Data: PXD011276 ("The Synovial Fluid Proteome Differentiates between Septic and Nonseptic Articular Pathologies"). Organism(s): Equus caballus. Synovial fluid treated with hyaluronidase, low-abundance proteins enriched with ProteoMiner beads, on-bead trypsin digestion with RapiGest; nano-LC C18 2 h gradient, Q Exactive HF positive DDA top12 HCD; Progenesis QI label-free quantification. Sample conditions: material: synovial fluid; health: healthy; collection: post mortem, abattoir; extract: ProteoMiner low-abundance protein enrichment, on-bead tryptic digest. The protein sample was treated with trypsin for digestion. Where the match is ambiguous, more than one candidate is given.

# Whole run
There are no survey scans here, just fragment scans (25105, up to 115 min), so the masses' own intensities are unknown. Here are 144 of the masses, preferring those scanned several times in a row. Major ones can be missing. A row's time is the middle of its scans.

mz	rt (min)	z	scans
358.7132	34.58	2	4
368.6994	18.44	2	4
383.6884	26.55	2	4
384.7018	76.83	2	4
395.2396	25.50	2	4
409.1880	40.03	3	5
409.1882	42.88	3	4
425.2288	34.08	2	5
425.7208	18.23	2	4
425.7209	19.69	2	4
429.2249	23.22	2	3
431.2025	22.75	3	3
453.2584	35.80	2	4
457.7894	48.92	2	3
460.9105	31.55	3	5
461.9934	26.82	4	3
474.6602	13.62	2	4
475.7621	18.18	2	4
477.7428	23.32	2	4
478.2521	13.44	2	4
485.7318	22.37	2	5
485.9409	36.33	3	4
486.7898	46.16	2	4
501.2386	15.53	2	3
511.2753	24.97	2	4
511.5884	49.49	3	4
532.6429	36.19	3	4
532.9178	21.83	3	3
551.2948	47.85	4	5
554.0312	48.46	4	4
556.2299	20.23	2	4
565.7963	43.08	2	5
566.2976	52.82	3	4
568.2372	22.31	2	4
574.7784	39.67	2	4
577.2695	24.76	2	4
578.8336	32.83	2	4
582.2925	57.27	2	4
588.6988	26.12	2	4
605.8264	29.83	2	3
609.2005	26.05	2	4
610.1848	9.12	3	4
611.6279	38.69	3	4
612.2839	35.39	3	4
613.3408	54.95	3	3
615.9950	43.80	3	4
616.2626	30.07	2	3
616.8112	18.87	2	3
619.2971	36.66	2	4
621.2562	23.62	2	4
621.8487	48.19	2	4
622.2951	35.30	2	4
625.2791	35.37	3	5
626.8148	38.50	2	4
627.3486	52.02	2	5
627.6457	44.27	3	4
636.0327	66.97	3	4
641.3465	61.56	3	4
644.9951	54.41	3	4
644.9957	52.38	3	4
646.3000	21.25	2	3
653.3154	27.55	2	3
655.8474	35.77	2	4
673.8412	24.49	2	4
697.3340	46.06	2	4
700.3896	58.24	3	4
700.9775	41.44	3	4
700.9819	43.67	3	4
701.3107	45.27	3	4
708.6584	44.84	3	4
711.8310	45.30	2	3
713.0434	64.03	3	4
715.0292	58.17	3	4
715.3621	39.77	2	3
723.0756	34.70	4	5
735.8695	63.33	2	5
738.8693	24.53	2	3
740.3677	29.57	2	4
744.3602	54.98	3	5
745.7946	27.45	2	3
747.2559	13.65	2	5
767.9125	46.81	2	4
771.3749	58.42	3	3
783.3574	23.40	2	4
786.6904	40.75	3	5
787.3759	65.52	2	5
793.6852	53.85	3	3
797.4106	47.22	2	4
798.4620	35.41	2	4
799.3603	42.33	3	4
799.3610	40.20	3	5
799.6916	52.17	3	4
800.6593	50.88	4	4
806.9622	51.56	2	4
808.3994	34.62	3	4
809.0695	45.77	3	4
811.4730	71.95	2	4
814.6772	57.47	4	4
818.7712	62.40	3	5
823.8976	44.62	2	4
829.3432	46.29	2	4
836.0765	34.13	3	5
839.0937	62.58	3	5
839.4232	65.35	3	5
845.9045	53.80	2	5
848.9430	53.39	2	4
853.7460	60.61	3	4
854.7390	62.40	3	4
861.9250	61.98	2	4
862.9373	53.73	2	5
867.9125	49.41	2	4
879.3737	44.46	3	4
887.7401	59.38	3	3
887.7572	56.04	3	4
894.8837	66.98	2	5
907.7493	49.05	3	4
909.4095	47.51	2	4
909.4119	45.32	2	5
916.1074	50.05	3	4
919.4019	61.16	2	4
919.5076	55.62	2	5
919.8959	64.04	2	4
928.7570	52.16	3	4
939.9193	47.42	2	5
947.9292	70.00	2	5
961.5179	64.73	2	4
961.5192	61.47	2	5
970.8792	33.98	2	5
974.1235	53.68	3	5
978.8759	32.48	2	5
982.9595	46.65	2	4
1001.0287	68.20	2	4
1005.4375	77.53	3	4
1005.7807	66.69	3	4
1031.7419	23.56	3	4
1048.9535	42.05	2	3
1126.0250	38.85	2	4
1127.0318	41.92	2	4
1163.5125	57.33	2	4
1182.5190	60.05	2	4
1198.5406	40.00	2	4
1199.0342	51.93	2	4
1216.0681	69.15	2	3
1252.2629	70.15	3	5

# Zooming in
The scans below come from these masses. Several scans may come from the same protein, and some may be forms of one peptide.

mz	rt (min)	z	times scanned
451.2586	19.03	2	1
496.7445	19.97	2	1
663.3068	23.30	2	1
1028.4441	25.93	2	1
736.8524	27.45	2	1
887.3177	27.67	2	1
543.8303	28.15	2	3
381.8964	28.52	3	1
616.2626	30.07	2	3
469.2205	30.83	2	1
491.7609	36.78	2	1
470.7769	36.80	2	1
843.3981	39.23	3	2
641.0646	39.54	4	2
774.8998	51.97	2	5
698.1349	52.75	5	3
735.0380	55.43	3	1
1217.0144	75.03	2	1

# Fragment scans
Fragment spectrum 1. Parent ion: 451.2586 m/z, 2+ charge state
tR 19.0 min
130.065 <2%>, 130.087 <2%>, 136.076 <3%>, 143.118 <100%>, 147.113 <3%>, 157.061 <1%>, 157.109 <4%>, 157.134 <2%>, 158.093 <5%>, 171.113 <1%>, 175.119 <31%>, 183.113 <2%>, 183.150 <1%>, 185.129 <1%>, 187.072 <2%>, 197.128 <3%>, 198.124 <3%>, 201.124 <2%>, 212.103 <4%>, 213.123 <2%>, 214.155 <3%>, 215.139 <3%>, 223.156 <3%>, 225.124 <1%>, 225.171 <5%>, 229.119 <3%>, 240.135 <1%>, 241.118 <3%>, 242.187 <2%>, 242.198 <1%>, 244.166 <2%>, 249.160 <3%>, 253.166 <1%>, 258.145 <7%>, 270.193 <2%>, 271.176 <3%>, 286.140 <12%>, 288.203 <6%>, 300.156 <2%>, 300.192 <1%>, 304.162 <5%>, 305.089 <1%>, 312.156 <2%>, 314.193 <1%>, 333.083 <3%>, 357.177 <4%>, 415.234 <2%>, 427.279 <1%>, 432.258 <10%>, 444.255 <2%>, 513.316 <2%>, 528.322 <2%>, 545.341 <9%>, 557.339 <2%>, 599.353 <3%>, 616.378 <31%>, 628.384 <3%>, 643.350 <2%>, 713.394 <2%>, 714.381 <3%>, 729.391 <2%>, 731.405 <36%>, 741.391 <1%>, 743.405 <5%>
Proposed peptide: [Carbamidomethyl]-LDALKER (prob. 85%) or something else (prob. 15%)
Protein: Albumin (ALB, P35747)
Fragment assignments: 175.119 y1, 304.162 y2, 432.258 y3, 545.341 y4, 616.378 y5, 731.405 y6, 171.113 b1, 286.140 b2, 357.177 b3, 157.109 y1-H2O, 158.093 y1-NH3, 415.234 y3-NH3, 599.353 y5-NH3, 713.394 y6-H2O, 714.381 y6-NH3, 143.118 a1, 258.145 a2, 157.134 internal AL-CO, 185.129 internal AL, 187.072 internal DA, 242.187 internal LK, 300.156 internal DAL

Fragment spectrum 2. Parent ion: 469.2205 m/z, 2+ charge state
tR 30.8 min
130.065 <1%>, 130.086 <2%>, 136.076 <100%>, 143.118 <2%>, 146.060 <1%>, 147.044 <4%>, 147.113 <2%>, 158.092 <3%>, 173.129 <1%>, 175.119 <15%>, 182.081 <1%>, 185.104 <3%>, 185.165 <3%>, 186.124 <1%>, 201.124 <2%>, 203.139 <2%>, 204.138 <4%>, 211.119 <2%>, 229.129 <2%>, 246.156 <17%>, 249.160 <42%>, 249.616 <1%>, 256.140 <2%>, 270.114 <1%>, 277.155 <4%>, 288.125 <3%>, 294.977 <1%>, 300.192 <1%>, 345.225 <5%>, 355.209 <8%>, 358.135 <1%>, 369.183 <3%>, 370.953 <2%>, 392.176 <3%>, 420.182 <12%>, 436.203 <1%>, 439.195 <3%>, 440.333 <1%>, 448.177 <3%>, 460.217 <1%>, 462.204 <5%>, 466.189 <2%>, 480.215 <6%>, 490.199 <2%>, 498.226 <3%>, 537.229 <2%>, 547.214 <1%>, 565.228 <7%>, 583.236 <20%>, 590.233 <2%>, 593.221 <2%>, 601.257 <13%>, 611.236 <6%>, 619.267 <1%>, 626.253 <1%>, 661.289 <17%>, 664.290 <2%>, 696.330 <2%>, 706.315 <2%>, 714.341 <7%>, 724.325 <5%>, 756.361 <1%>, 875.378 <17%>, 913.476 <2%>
Proposed peptide: YLYEVAR plus an aluminium ion in place of three protons (+23.958 Da), site not determined (prob. 90%)
Protein: Albumin (ALB, P35747)
Fragment assignments: 175.119 y1, 246.156 y2, 345.225 y3, 498.226 y4, 249.616 y4++, 661.289 y5, 277.155 b2, 593.221 b4, 158.092 y1-NH3, 229.129 y2-NH3, 480.215 y4-H2O, 756.361 y6-H2O, 249.160 a2, 565.228 a4, 460.217 p-H2O++, 136.076 imm. Y

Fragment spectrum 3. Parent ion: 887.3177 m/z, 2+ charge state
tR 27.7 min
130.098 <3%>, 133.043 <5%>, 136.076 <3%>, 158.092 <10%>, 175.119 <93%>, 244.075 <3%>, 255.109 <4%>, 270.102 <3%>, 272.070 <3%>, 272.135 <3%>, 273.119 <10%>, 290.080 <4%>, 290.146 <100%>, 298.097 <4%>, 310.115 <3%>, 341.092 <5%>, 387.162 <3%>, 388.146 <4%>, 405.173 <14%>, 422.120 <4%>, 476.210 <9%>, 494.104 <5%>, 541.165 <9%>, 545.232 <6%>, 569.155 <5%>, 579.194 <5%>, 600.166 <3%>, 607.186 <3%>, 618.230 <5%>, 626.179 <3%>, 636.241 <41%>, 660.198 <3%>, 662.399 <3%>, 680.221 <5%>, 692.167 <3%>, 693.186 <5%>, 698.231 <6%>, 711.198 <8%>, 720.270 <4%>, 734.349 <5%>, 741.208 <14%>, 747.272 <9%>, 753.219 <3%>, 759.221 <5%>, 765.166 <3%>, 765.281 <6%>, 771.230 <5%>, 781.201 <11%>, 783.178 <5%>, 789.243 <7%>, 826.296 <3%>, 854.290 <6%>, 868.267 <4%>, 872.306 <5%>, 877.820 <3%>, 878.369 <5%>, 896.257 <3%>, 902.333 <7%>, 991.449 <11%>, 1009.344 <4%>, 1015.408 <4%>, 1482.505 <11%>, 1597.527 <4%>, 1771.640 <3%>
Proposed peptide: EC[Carbamidomethyl]C[Carbamidomethyl]HGDLLEC[Carbamidomethyl]ADDR and an aluminium ion in place of three protons (+23.958 Da), position not fixed by the fragments (prob. 90%)
Protein: Albumin (ALB, P35747)
Fragment assignments: 175.119 y1, 290.146 y2, 405.173 y3, 476.210 y4, 636.241 y5, 765.281 y6, 878.369 y7, 991.449 y8, 290.080 b2, 783.178 b6, 896.257 b7, 1009.344 b8, 158.092 y1-NH3, 272.135 y2-H2O, 273.119 y2-NH3, 387.162 y3-H2O, 388.146 y3-NH3, 618.230 y5-H2O, 747.272 y6-H2O, 272.070 b2-H2O, 569.155 b4-H2O, 626.179 b5-H2O, 765.166 b6-H2O, 422.120 a3, 868.267 a7, 270.102 internal C[Carbamidomethyl]H-CO, 298.097 internal C[Carbamidomethyl]H, 494.104 internal C[Carbamidomethyl]HGD[Cation:Al], 133.043 imm. C(cam)

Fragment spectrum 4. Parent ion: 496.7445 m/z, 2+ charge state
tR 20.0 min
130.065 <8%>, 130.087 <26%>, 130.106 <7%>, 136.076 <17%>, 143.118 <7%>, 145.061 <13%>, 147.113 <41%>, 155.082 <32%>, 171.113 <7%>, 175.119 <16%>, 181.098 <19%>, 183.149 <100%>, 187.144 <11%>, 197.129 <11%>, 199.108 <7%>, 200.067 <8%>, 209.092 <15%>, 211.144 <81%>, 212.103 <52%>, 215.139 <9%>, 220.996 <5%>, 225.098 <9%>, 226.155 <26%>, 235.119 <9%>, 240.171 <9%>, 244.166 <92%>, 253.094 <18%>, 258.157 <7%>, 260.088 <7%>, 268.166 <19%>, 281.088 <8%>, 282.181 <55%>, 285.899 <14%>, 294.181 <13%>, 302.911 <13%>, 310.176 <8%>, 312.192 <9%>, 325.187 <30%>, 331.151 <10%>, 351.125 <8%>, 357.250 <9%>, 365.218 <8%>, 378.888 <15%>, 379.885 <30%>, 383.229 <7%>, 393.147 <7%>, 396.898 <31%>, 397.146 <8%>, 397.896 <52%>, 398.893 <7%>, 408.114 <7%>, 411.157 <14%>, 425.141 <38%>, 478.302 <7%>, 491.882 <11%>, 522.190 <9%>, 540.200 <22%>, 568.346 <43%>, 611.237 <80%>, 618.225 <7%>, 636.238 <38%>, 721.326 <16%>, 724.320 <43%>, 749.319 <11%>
Proposed peptide: [Carbamidomethyl]-DDHPNLPK (prob. 45%) or DDH[Carbamidomethyl]PNLPK (prob. 15%) or something else (prob. 40%)
Protein: Albumin (ALB, P35747), if the peptide is right
Fragment assignments under the best match: 147.113 y1, 244.166 y2, 357.250 y3, 568.346 y5, 425.141 b3, 522.190 b4, 636.238 b5, 749.319 b6, 130.087 y1-NH3, 226.155 y2-H2O, 618.225 b5-H2O, 145.061 a1, 260.088 a2, 397.146 a3, 721.326 a6, 325.187 internal PNL

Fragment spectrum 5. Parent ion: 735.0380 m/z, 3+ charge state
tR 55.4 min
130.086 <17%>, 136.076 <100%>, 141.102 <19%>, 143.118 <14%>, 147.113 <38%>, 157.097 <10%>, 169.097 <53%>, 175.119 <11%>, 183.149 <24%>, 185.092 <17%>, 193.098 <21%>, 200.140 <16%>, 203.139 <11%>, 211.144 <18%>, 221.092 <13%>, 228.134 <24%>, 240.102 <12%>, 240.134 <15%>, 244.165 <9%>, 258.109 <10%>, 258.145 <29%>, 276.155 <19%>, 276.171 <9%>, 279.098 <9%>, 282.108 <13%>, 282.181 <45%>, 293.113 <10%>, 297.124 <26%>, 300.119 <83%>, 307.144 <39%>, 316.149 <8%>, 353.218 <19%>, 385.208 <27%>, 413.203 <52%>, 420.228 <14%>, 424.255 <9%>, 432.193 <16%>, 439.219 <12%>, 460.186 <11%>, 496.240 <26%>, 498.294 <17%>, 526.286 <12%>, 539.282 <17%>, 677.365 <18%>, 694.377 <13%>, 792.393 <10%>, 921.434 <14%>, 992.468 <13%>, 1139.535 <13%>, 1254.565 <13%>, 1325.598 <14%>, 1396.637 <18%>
Proposed peptide: LPSDLPALAADFAEDKEIC[Carbamidomethyl]K (prob. 99%)
Protein: Albumin (ALB, P35747)
Fragment assignments: 147.113 y1, 307.144 y2, 420.228 y3, 677.365 y5, 792.393 y6, 921.434 y7, 992.468 y8, 1139.535 y9, 1254.565 y10, 1325.598 y11, 1396.637 y12, 211.144 b2, 413.203 b4, 526.286 b5, 694.377 b7, 130.086 y1-NH3, 183.149 a2, 385.208 a4, 498.294 a5, 258.109 internal AAD, 282.108 internal PSD-H2O, 282.181 internal LPA, 300.119 internal PSD, 316.149 internal SDL, 353.218 internal PALA, 424.255 internal PALAA, 539.282 internal PALAAD

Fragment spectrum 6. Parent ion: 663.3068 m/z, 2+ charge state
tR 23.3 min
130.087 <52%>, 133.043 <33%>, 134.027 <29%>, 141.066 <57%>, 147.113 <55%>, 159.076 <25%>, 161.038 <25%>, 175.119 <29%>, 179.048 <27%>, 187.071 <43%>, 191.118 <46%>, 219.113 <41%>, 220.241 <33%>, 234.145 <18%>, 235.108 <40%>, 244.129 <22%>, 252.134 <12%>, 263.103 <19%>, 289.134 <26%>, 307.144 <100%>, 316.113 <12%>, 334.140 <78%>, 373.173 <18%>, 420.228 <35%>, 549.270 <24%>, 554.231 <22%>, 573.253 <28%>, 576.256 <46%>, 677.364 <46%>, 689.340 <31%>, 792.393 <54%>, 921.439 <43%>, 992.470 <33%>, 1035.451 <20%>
Compared with scan 5, this peptide measures about 877.49 Da lighter. Shared peaks include scan 5's y1, y2, y3, y5, y6, y7 and y8.
Proposed peptide: ADFAEDKEIC[Carbamidomethyl]K (prob. 99%)
Protein: Albumin (ALB, P35747)
Fragment assignments: 147.113 y1, 307.144 y2, 420.228 y3, 549.270 y4, 677.364 y5, 792.393 y6, 921.439 y7, 992.470 y8, 187.071 b2, 334.140 b3, 130.087 y1-NH3, 289.134 y2-H2O, 159.076 a2, 191.118 internal FA-CO, 219.113 internal FA, 235.108 internal DF-CO, 244.129 internal DK, 263.103 internal DF, 316.113 internal AED, 373.173 internal EDK, 133.043 imm. C(cam)

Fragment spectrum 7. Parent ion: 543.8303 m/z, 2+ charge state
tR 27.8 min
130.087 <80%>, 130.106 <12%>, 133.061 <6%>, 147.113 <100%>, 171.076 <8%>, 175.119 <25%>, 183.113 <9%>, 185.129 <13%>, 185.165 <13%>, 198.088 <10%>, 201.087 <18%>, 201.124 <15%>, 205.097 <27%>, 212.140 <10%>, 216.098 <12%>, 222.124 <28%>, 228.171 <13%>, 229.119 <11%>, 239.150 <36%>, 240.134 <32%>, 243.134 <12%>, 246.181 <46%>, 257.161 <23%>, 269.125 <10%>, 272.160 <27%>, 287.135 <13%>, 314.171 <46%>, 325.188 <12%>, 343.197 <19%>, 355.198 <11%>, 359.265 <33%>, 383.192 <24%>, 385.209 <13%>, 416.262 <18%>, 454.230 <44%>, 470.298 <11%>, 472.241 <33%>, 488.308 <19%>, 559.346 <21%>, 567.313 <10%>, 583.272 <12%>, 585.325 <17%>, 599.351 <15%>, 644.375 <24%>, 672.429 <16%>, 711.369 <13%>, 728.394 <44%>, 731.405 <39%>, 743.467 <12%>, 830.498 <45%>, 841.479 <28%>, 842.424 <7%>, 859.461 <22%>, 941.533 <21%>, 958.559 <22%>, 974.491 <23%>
Proposed peptide: KQSALAELVK (prob. 99%)
Protein: Albumin (ALB, P35747)
Fragment assignments: 147.113 y1, 246.181 y2, 359.265 y3, 488.308 y4, 559.346 y5, 672.429 y6, 743.467 y7, 830.498 y8, 958.559 y9, 257.161 b2, 599.351 b6, 728.394 b7, 841.479 b8, 130.087 y1-NH3, 228.171 y2-H2O, 470.298 y4-H2O, 941.533 y9-NH3, 239.150 b2-H2O, 240.134 b2-NH3, 711.369 b7-NH3, 185.129 internal AL, 198.088 internal QS-H2O, 201.087 internal AE, 216.098 internal QS, 243.134 internal EL, 269.125 internal QSA-H2O, 272.160 internal SAL, 287.135 internal QSA, 314.171 internal LAE, 343.197 internal SALA, 385.209 internal ALAE
Looks chimeric with: IDQSVEQLR (2+, m/z 544.29): 175.119 y1, 229.119 b2, 416.262 y3, 644.375 y5, 731.405 y6, 859.461 y7, 974.491 y8

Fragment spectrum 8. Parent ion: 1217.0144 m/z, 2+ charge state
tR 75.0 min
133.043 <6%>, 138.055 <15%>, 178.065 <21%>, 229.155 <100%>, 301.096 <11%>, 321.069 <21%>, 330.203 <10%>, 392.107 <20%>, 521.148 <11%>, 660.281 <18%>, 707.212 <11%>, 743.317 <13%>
Proposed peptide: C[Carbamidomethyl]C[Carbamidomethyl]AEADPPAC[Carbamidomethyl]YATVFDQFTPL (prob. 90%)
Protein: a variant or close relative of Albumin (ALB, P35747)
Fragment assignments: 229.155 y2, 330.203 y3, 321.069 b2, 392.107 b3, 521.148 b4, 707.212 b6, 133.043 a1, 660.281 internal PPAC[Carbamidomethyl]YA

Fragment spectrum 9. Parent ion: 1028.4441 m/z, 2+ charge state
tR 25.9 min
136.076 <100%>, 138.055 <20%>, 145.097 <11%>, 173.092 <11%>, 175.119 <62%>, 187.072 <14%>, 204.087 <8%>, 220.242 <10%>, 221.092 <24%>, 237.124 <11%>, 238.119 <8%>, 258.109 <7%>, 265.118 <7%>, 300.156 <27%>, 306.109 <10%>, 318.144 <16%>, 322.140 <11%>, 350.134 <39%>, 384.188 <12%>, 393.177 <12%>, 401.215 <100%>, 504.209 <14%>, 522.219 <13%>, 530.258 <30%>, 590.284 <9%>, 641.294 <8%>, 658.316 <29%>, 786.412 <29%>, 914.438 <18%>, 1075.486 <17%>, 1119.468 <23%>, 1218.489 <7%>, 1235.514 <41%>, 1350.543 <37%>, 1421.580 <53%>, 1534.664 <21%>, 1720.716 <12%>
Proposed peptide: ATYGELADC[Carbamidomethyl]C[Carbamidomethyl]EKQEPER (prob. 99%)
Protein: Albumin (ALB, P35747)
Fragment assignments: 175.119 y1, 401.215 y3, 530.258 y4, 658.316 y5, 786.412 y6, 1075.486 y8, 1235.514 y9, 1350.543 y10, 1421.580 y11, 1534.664 y12, 1720.716 y14, 173.092 b2, 393.177 b4, 522.219 b5, 384.188 y3-NH3, 641.294 y5-NH3, 1218.489 y9-NH3, 318.144 b3-H2O, 504.209 b5-H2O, 145.097 a2, 187.072 internal GE, 221.092 internal YG, 237.124 internal TY-CO, 258.109 internal QE, 265.118 internal TY, 300.156 internal GEL, 322.140 internal TYG, 350.134 internal YGE, 136.076 imm. Y

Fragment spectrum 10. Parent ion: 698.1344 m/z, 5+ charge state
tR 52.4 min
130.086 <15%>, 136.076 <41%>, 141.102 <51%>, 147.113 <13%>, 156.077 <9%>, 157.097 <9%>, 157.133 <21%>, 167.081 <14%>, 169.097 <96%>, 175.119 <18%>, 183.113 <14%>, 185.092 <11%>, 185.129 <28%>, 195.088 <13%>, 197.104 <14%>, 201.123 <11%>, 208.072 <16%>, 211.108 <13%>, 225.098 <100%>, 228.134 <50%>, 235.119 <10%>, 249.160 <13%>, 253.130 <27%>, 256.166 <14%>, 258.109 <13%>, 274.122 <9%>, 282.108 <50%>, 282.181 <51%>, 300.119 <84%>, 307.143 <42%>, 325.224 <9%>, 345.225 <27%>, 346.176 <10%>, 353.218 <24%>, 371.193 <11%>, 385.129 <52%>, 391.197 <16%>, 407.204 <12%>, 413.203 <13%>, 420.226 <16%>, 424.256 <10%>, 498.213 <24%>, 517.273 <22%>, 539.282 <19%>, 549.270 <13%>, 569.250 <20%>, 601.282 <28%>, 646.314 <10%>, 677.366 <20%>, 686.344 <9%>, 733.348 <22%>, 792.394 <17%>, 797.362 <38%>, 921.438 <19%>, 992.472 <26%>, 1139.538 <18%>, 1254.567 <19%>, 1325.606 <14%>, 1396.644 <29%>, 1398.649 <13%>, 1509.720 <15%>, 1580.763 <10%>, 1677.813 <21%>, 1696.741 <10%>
Against scan 5, the neutral mass is about 1283.54 Da heavier. Recurring here: that scan's y5, y6, y7, y8, y9, y10, y11 and y12. Moved by the same mass: scan 5's b4 to 1696.741 (b15 here).
Proposed peptide: SHC[Carbamidomethyl]IAEVKEDDLPSDLPALAADFAEDKEIC[Carbamidomethyl]K (prob. 99%)
Protein: Albumin (ALB, P35747)
Fragment assignments: 147.113 y1, 307.143 y2, 420.226 y3, 549.270 y4, 677.366 y5, 792.394 y6, 921.438 y7, 992.472 y8, 1139.538 y9, 1254.567 y10, 1325.606 y11, 1396.644 y12, 1509.720 y13, 1580.763 y14, 1677.813 y15, 225.098 b2, 385.129 b3, 498.213 b4, 569.250 b5, 797.362 b7, 1696.741 b15, 130.086 y1-NH3, 197.104 a2, 256.166 internal ALA, 258.109 internal AAD, 282.108 internal PSD-H2O, 282.181 internal LPA, 300.119 internal PSD, 353.218 internal PALA, 371.193 internal LAAD, 413.203 internal DLPS, 424.256 internal PALAA, 539.282 internal PALAAD

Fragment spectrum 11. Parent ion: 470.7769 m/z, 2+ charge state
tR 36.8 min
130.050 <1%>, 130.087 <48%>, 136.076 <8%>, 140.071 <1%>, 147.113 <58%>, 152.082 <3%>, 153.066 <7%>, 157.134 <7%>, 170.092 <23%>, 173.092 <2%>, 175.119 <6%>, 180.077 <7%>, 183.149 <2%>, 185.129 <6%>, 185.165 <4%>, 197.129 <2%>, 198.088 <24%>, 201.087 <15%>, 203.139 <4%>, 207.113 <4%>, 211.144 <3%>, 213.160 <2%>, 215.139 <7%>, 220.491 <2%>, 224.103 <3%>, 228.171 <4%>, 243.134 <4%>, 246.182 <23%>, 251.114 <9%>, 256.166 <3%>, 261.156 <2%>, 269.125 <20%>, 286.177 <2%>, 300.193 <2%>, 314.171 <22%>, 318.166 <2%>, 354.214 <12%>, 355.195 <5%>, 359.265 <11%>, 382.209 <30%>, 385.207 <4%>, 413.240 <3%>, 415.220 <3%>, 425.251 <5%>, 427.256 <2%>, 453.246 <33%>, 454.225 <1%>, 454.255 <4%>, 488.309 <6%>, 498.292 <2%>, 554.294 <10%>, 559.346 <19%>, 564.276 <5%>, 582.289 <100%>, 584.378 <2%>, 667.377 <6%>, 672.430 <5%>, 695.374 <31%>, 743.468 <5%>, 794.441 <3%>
Compared with scan 7, this peptide measures about 146.11 Da lighter. The peaks in common include that scan's y1, y2, y3, y4, y5, y6 and y7. Moved by the same mass: that scan's b6 to 453.246 (b5 here), b7 to 582.289 (b6 here), b8 to 695.374 (b7 here).
Proposed peptide: QS[Dehydrated]ALAELVK (prob. 90%)
Protein: Albumin (ALB, P35747)
Fragment assignments: 147.113 y1, 246.182 y2, 359.265 y3, 488.309 y4, 559.346 y5, 672.430 y6, 743.468 y7, 198.088 b2, 269.125 b3, 382.209 b4, 453.246 b5, 582.289 b6, 695.374 b7, 794.441 b8, 130.087 y1-NH3, 228.171 y2-H2O, 180.077 b2-H2O, 251.114 b3-H2O, 564.276 b6-H2O, 170.092 a2, 354.214 a4, 425.251 a5, 554.294 a6, 667.377 a7, 157.134 internal AL-CO, 173.092 internal AE-CO, 185.129 internal AL, 185.165 internal LV-CO, 201.087 internal AE, 213.160 internal LV, 215.139 internal EL-CO, 243.134 internal EL, 256.166 internal ALA, 314.171 internal LAE, 385.207 internal ALAE, 413.240 internal AELV, 427.256 internal LAEL

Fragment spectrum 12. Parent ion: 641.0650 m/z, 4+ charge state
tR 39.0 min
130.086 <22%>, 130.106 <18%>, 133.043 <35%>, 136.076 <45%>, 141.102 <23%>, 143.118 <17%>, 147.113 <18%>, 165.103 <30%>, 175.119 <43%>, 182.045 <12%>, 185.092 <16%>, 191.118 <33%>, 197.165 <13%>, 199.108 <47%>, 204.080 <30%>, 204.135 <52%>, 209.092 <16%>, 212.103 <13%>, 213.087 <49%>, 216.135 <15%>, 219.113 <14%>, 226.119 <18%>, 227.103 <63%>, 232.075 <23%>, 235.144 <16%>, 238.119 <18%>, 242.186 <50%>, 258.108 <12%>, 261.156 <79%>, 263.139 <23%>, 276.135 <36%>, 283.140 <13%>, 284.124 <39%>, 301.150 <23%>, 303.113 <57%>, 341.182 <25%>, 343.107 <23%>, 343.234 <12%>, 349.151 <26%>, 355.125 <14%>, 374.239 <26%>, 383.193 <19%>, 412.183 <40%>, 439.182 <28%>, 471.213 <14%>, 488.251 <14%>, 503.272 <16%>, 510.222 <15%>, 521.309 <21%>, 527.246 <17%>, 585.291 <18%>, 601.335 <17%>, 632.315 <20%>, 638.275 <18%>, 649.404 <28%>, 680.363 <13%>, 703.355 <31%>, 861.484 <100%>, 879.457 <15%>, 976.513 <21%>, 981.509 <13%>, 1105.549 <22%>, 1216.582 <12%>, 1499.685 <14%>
Proposed peptide: none found

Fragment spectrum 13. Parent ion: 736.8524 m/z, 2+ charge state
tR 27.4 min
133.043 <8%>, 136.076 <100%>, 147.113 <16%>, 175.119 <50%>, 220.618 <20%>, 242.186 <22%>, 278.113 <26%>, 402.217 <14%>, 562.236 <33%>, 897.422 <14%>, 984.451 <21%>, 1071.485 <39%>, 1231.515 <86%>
Proposed peptide: LKC[Carbamidomethyl]SSFQNFGER (prob. 90%)
Protein: Albumin (ALB, P35747)
Fragment assignments: 175.119 y1, 897.422 y7, 984.451 y8, 1071.485 y9, 1231.515 y10, 242.186 b2, 402.217 b3, 133.043 imm. C(cam)

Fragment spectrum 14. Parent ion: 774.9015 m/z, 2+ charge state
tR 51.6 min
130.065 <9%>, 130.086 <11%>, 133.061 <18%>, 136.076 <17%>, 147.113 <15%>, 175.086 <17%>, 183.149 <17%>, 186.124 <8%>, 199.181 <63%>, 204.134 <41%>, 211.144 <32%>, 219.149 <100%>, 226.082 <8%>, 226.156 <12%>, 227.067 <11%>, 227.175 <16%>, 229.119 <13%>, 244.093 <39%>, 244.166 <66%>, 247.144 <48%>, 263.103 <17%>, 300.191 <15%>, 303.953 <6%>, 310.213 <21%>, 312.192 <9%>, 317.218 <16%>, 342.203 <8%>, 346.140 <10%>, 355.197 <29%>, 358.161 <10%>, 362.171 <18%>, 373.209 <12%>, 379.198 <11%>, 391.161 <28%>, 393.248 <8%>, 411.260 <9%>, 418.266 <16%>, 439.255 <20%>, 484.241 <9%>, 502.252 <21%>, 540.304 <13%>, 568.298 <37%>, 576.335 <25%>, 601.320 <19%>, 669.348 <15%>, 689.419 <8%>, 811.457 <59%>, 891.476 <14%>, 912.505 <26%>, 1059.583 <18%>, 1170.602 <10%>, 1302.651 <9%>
Proposed peptide: VFDQFTPLVEEPK (prob. 99%)
Protein: Albumin (ALB, P35747)
Fragment assignments: 147.113 y1, 244.166 y2, 373.209 y3, 502.252 y4, 601.320 y5, 811.457 y7, 912.505 y8, 1059.583 y9, 1302.651 y11, 247.144 b2, 362.171 b3, 130.086 y1-NH3, 226.156 y2-H2O, 355.197 y3-H2O, 484.241 y4-H2O, 1170.602 y10-NH3, 219.149 a2, 183.149 internal PL-CO, 211.144 internal PL, 229.119 internal VE, 244.093 internal DQ, 263.103 internal FD, 310.213 internal PLV, 312.192 internal TPL, 342.203 internal LVE, 358.161 internal VEE, 391.161 internal FDQ, 411.260 internal TPLV, 439.255 internal PLVE, 568.298 internal PLVEE

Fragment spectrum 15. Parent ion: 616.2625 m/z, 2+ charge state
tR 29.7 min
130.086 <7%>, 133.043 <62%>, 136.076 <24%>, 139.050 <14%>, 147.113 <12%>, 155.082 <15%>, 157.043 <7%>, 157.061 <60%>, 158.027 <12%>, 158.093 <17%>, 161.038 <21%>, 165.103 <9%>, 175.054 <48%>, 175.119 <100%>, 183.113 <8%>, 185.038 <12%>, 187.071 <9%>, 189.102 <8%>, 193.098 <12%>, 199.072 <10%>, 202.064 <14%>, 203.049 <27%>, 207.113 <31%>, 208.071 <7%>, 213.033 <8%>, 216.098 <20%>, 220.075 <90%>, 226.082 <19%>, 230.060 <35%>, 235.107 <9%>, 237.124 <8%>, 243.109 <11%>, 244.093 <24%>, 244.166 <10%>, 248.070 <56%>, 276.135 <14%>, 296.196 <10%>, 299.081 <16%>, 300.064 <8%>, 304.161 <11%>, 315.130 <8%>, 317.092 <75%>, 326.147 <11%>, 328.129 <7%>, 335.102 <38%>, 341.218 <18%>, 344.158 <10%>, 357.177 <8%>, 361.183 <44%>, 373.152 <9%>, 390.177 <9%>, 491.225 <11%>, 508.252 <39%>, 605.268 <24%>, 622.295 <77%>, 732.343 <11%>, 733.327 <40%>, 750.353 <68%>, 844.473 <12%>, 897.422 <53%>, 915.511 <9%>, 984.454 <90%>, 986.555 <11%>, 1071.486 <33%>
Against scan 13, this peptide measures about 241.18 Da lighter. Recurring here: scan 13's y1, y7, y8 and y9.
Proposed peptide: C[Carbamidomethyl]SSFQNFGER (prob. 99%)
Protein: Albumin (ALB, P35747)
Fragment assignments: 175.119 y1, 304.161 y2, 361.183 y3, 508.252 y4, 622.295 y5, 750.353 y6, 897.422 y7, 984.454 y8, 1071.486 y9, 248.070 b2, 335.102 b3, 158.093 y1-NH3, 344.158 y3-NH3, 491.225 y4-NH3, 605.268 y5-NH3, 732.343 y6-H2O, 733.327 y6-NH3, 230.060 b2-H2O, 317.092 b3-H2O, 133.043 a1, 220.075 a2, 187.071 internal GE, 207.113 internal SF-CO, 235.107 internal SF, 243.109 internal QN, 276.135 internal FQ, 390.177 internal FQN

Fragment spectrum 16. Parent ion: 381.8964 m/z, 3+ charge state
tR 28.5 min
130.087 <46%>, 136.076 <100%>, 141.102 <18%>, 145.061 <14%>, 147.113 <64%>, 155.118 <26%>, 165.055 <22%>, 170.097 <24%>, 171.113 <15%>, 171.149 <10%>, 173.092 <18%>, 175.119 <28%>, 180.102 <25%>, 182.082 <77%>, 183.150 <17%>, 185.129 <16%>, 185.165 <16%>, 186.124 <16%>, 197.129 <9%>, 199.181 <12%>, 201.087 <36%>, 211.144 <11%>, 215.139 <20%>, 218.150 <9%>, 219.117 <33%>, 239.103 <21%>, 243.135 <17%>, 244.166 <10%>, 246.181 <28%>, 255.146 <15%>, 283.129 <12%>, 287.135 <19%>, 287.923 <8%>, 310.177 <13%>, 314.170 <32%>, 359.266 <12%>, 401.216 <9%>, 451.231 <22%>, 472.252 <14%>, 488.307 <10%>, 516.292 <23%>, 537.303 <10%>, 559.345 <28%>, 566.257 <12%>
Against scan 7, the neutral mass is about 57.02 Da heavier. Shared peaks include that scan's y1, y2, y3, y4 and y5.
Proposed peptide: [Carbamidomethyl]-KQSALAELVK (prob. 75%) or K[Carbamidomethyl]QSALAELVK (prob. 10%)
Protein: Albumin (ALB, P35747)
Fragment assignments under the best match: 147.113 y1, 246.181 y2, 359.266 y3, 488.307 y4, 559.345 y5, 186.124 b1, 401.216 b3, 472.252 b4, 130.087 y1-NH3, 287.135 internal QSA, 314.170 internal LAE

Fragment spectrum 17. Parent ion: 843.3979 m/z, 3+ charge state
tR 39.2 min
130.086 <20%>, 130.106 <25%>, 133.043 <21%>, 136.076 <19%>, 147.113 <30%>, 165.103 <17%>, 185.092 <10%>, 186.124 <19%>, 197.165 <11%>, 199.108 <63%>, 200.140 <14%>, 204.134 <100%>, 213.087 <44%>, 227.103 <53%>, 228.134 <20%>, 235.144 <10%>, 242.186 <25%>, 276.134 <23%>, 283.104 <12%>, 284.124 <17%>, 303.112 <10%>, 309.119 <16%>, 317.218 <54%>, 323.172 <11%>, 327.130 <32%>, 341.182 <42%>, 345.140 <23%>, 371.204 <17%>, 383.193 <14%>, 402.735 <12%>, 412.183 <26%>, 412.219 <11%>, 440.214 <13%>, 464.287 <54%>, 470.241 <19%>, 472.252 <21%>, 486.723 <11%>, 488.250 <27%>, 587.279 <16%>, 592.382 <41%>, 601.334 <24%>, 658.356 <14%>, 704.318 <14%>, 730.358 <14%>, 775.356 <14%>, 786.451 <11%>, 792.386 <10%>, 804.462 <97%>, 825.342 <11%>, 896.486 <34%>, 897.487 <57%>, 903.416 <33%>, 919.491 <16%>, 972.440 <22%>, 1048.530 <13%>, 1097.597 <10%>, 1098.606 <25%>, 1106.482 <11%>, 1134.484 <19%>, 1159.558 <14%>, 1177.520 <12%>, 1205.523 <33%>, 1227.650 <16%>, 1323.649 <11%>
Proposed peptide: LKPEPDAQC[Carbamidomethyl]AAFQEDPDKFLGK plus an aluminium ion in place of three protons (+23.958 Da), site not determined (prob. 90%)
Protein: Albumin (ALB, P35747)
Fragment assignments: 147.113 y1, 204.134 y2, 317.218 y3, 464.287 y4, 592.382 y5, 804.462 y7, 402.735 y7++, 919.491 y8, 1048.530 y9, 1323.649 y11, 242.186 b2, 704.318 b6, 775.356 b7, 903.416 b8, 1134.484 b10, 1205.523 b11, 1106.482 b19++, 130.086 y1-NH3, 186.124 y2-H2O, 786.451 y7-H2O, 1159.558 y10-NH3, 1177.520 a11, 284.124 internal PDA, 303.112 internal C[Carbamidomethyl]AA, 341.182 internal PDK, 412.183 internal PDAQ, 488.250 internal PDKF, 601.334 internal PDKFL, 658.356 internal PDKFLG, 133.043 imm. C(cam)

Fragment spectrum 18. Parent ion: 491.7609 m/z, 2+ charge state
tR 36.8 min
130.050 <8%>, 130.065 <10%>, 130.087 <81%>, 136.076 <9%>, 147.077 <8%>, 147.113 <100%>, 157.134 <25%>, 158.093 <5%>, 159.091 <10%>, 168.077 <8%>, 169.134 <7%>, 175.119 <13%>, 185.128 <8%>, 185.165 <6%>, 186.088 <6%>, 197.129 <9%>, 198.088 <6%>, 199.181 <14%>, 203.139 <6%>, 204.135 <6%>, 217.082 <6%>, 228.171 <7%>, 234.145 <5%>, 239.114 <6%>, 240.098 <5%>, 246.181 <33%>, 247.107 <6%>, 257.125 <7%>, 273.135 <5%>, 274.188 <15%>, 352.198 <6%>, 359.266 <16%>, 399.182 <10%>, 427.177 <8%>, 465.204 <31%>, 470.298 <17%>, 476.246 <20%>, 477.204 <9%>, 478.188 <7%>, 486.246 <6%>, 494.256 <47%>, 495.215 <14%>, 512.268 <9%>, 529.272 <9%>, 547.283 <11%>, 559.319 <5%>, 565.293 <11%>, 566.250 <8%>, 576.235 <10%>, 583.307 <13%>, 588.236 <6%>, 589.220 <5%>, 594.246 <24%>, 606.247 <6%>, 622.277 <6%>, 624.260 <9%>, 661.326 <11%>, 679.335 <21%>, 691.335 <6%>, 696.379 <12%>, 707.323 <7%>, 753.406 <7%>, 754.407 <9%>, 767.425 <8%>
Compared with scan 11, this peptide measures about 41.97 Da heavier. The peaks in common include scan 11's y1, y2 and y3. Shifted by that mass: that scan's b6 to 624.260.
Proposed peptide: QSALAELVK + an aluminium ion in place of three protons (+23.958 Da) (site open) (prob. 90%)
Protein: Albumin (ALB, P35747)
Fragment assignments: 147.113 y1, 246.181 y2, 359.266 y3, 512.268 y4, 583.307 y5, 767.425 y7, 624.260 b6, 130.087 y1-NH3, 228.171 y2-H2O, 494.256 y4-H2O, 565.293 y5-H2O, 198.088 b2-H2O, 606.247 b6-H2O, 157.134 internal AL-CO, 185.128 internal AL

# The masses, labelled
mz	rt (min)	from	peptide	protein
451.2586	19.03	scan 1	[Carbamidomethyl]-LDALKER	ALB
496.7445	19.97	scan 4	[Carbamidomethyl]-DDHPNLPK (only a guess)	ALB, if the peptide is right
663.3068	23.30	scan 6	ADFAEDKEIC[Carbamidomethyl]K	ALB
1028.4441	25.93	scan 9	ATYGELADC[Carbamidomethyl]C[Carbamidomethyl]EKQEPER	ALB
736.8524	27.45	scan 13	LKC[Carbamidomethyl]SSFQNFGER	ALB
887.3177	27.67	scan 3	EC[Carbamidomethyl]C[Carbamidomethyl]HGDLLEC[Carbamidomethyl]ADDR with an aluminium ion in place of three protons (+23.958 Da); the site is not settled	ALB
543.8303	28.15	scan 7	KQSALAELVK	ALB
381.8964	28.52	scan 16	[Carbamidomethyl]-KQSALAELVK (site uncertain)	ALB
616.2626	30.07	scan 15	C[Carbamidomethyl]SSFQNFGER	ALB
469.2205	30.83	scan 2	YLYEVAR + an aluminium ion in place of three protons (+23.958 Da) (site open)	ALB
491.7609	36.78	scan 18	QSALAELVK with an aluminium ion in place of three protons (+23.958 Da) (unlocalised)	ALB
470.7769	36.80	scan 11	QS[Dehydrated]ALAELVK	ALB
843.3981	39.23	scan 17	LKPEPDAQC[Carbamidomethyl]AAFQEDPDKFLGK and an aluminium ion in place of three protons (+23.958 Da), position not fixed by the fragments	ALB
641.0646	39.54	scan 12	no label	-
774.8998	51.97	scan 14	VFDQFTPLVEEPK	ALB
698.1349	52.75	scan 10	SHC[Carbamidomethyl]IAEVKEDDLPSDLPALAADFAEDKEIC[Carbamidomethyl]K	ALB
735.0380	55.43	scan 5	LPSDLPALAADFAEDKEIC[Carbamidomethyl]K	ALB
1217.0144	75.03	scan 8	C[Carbamidomethyl]C[Carbamidomethyl]AEADPPAC[Carbamidomethyl]YATVFDQFTPL	a variant or close relative of ALB

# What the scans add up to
- Scans 1, 2, 3, 5, 6, 7, 8, 9, 10, 11, 13, 14, 15, 16, 17 and 18: 14 peptides of Albumin (ALB, P35747) or of its close relatives. Scan 4 may belong here too.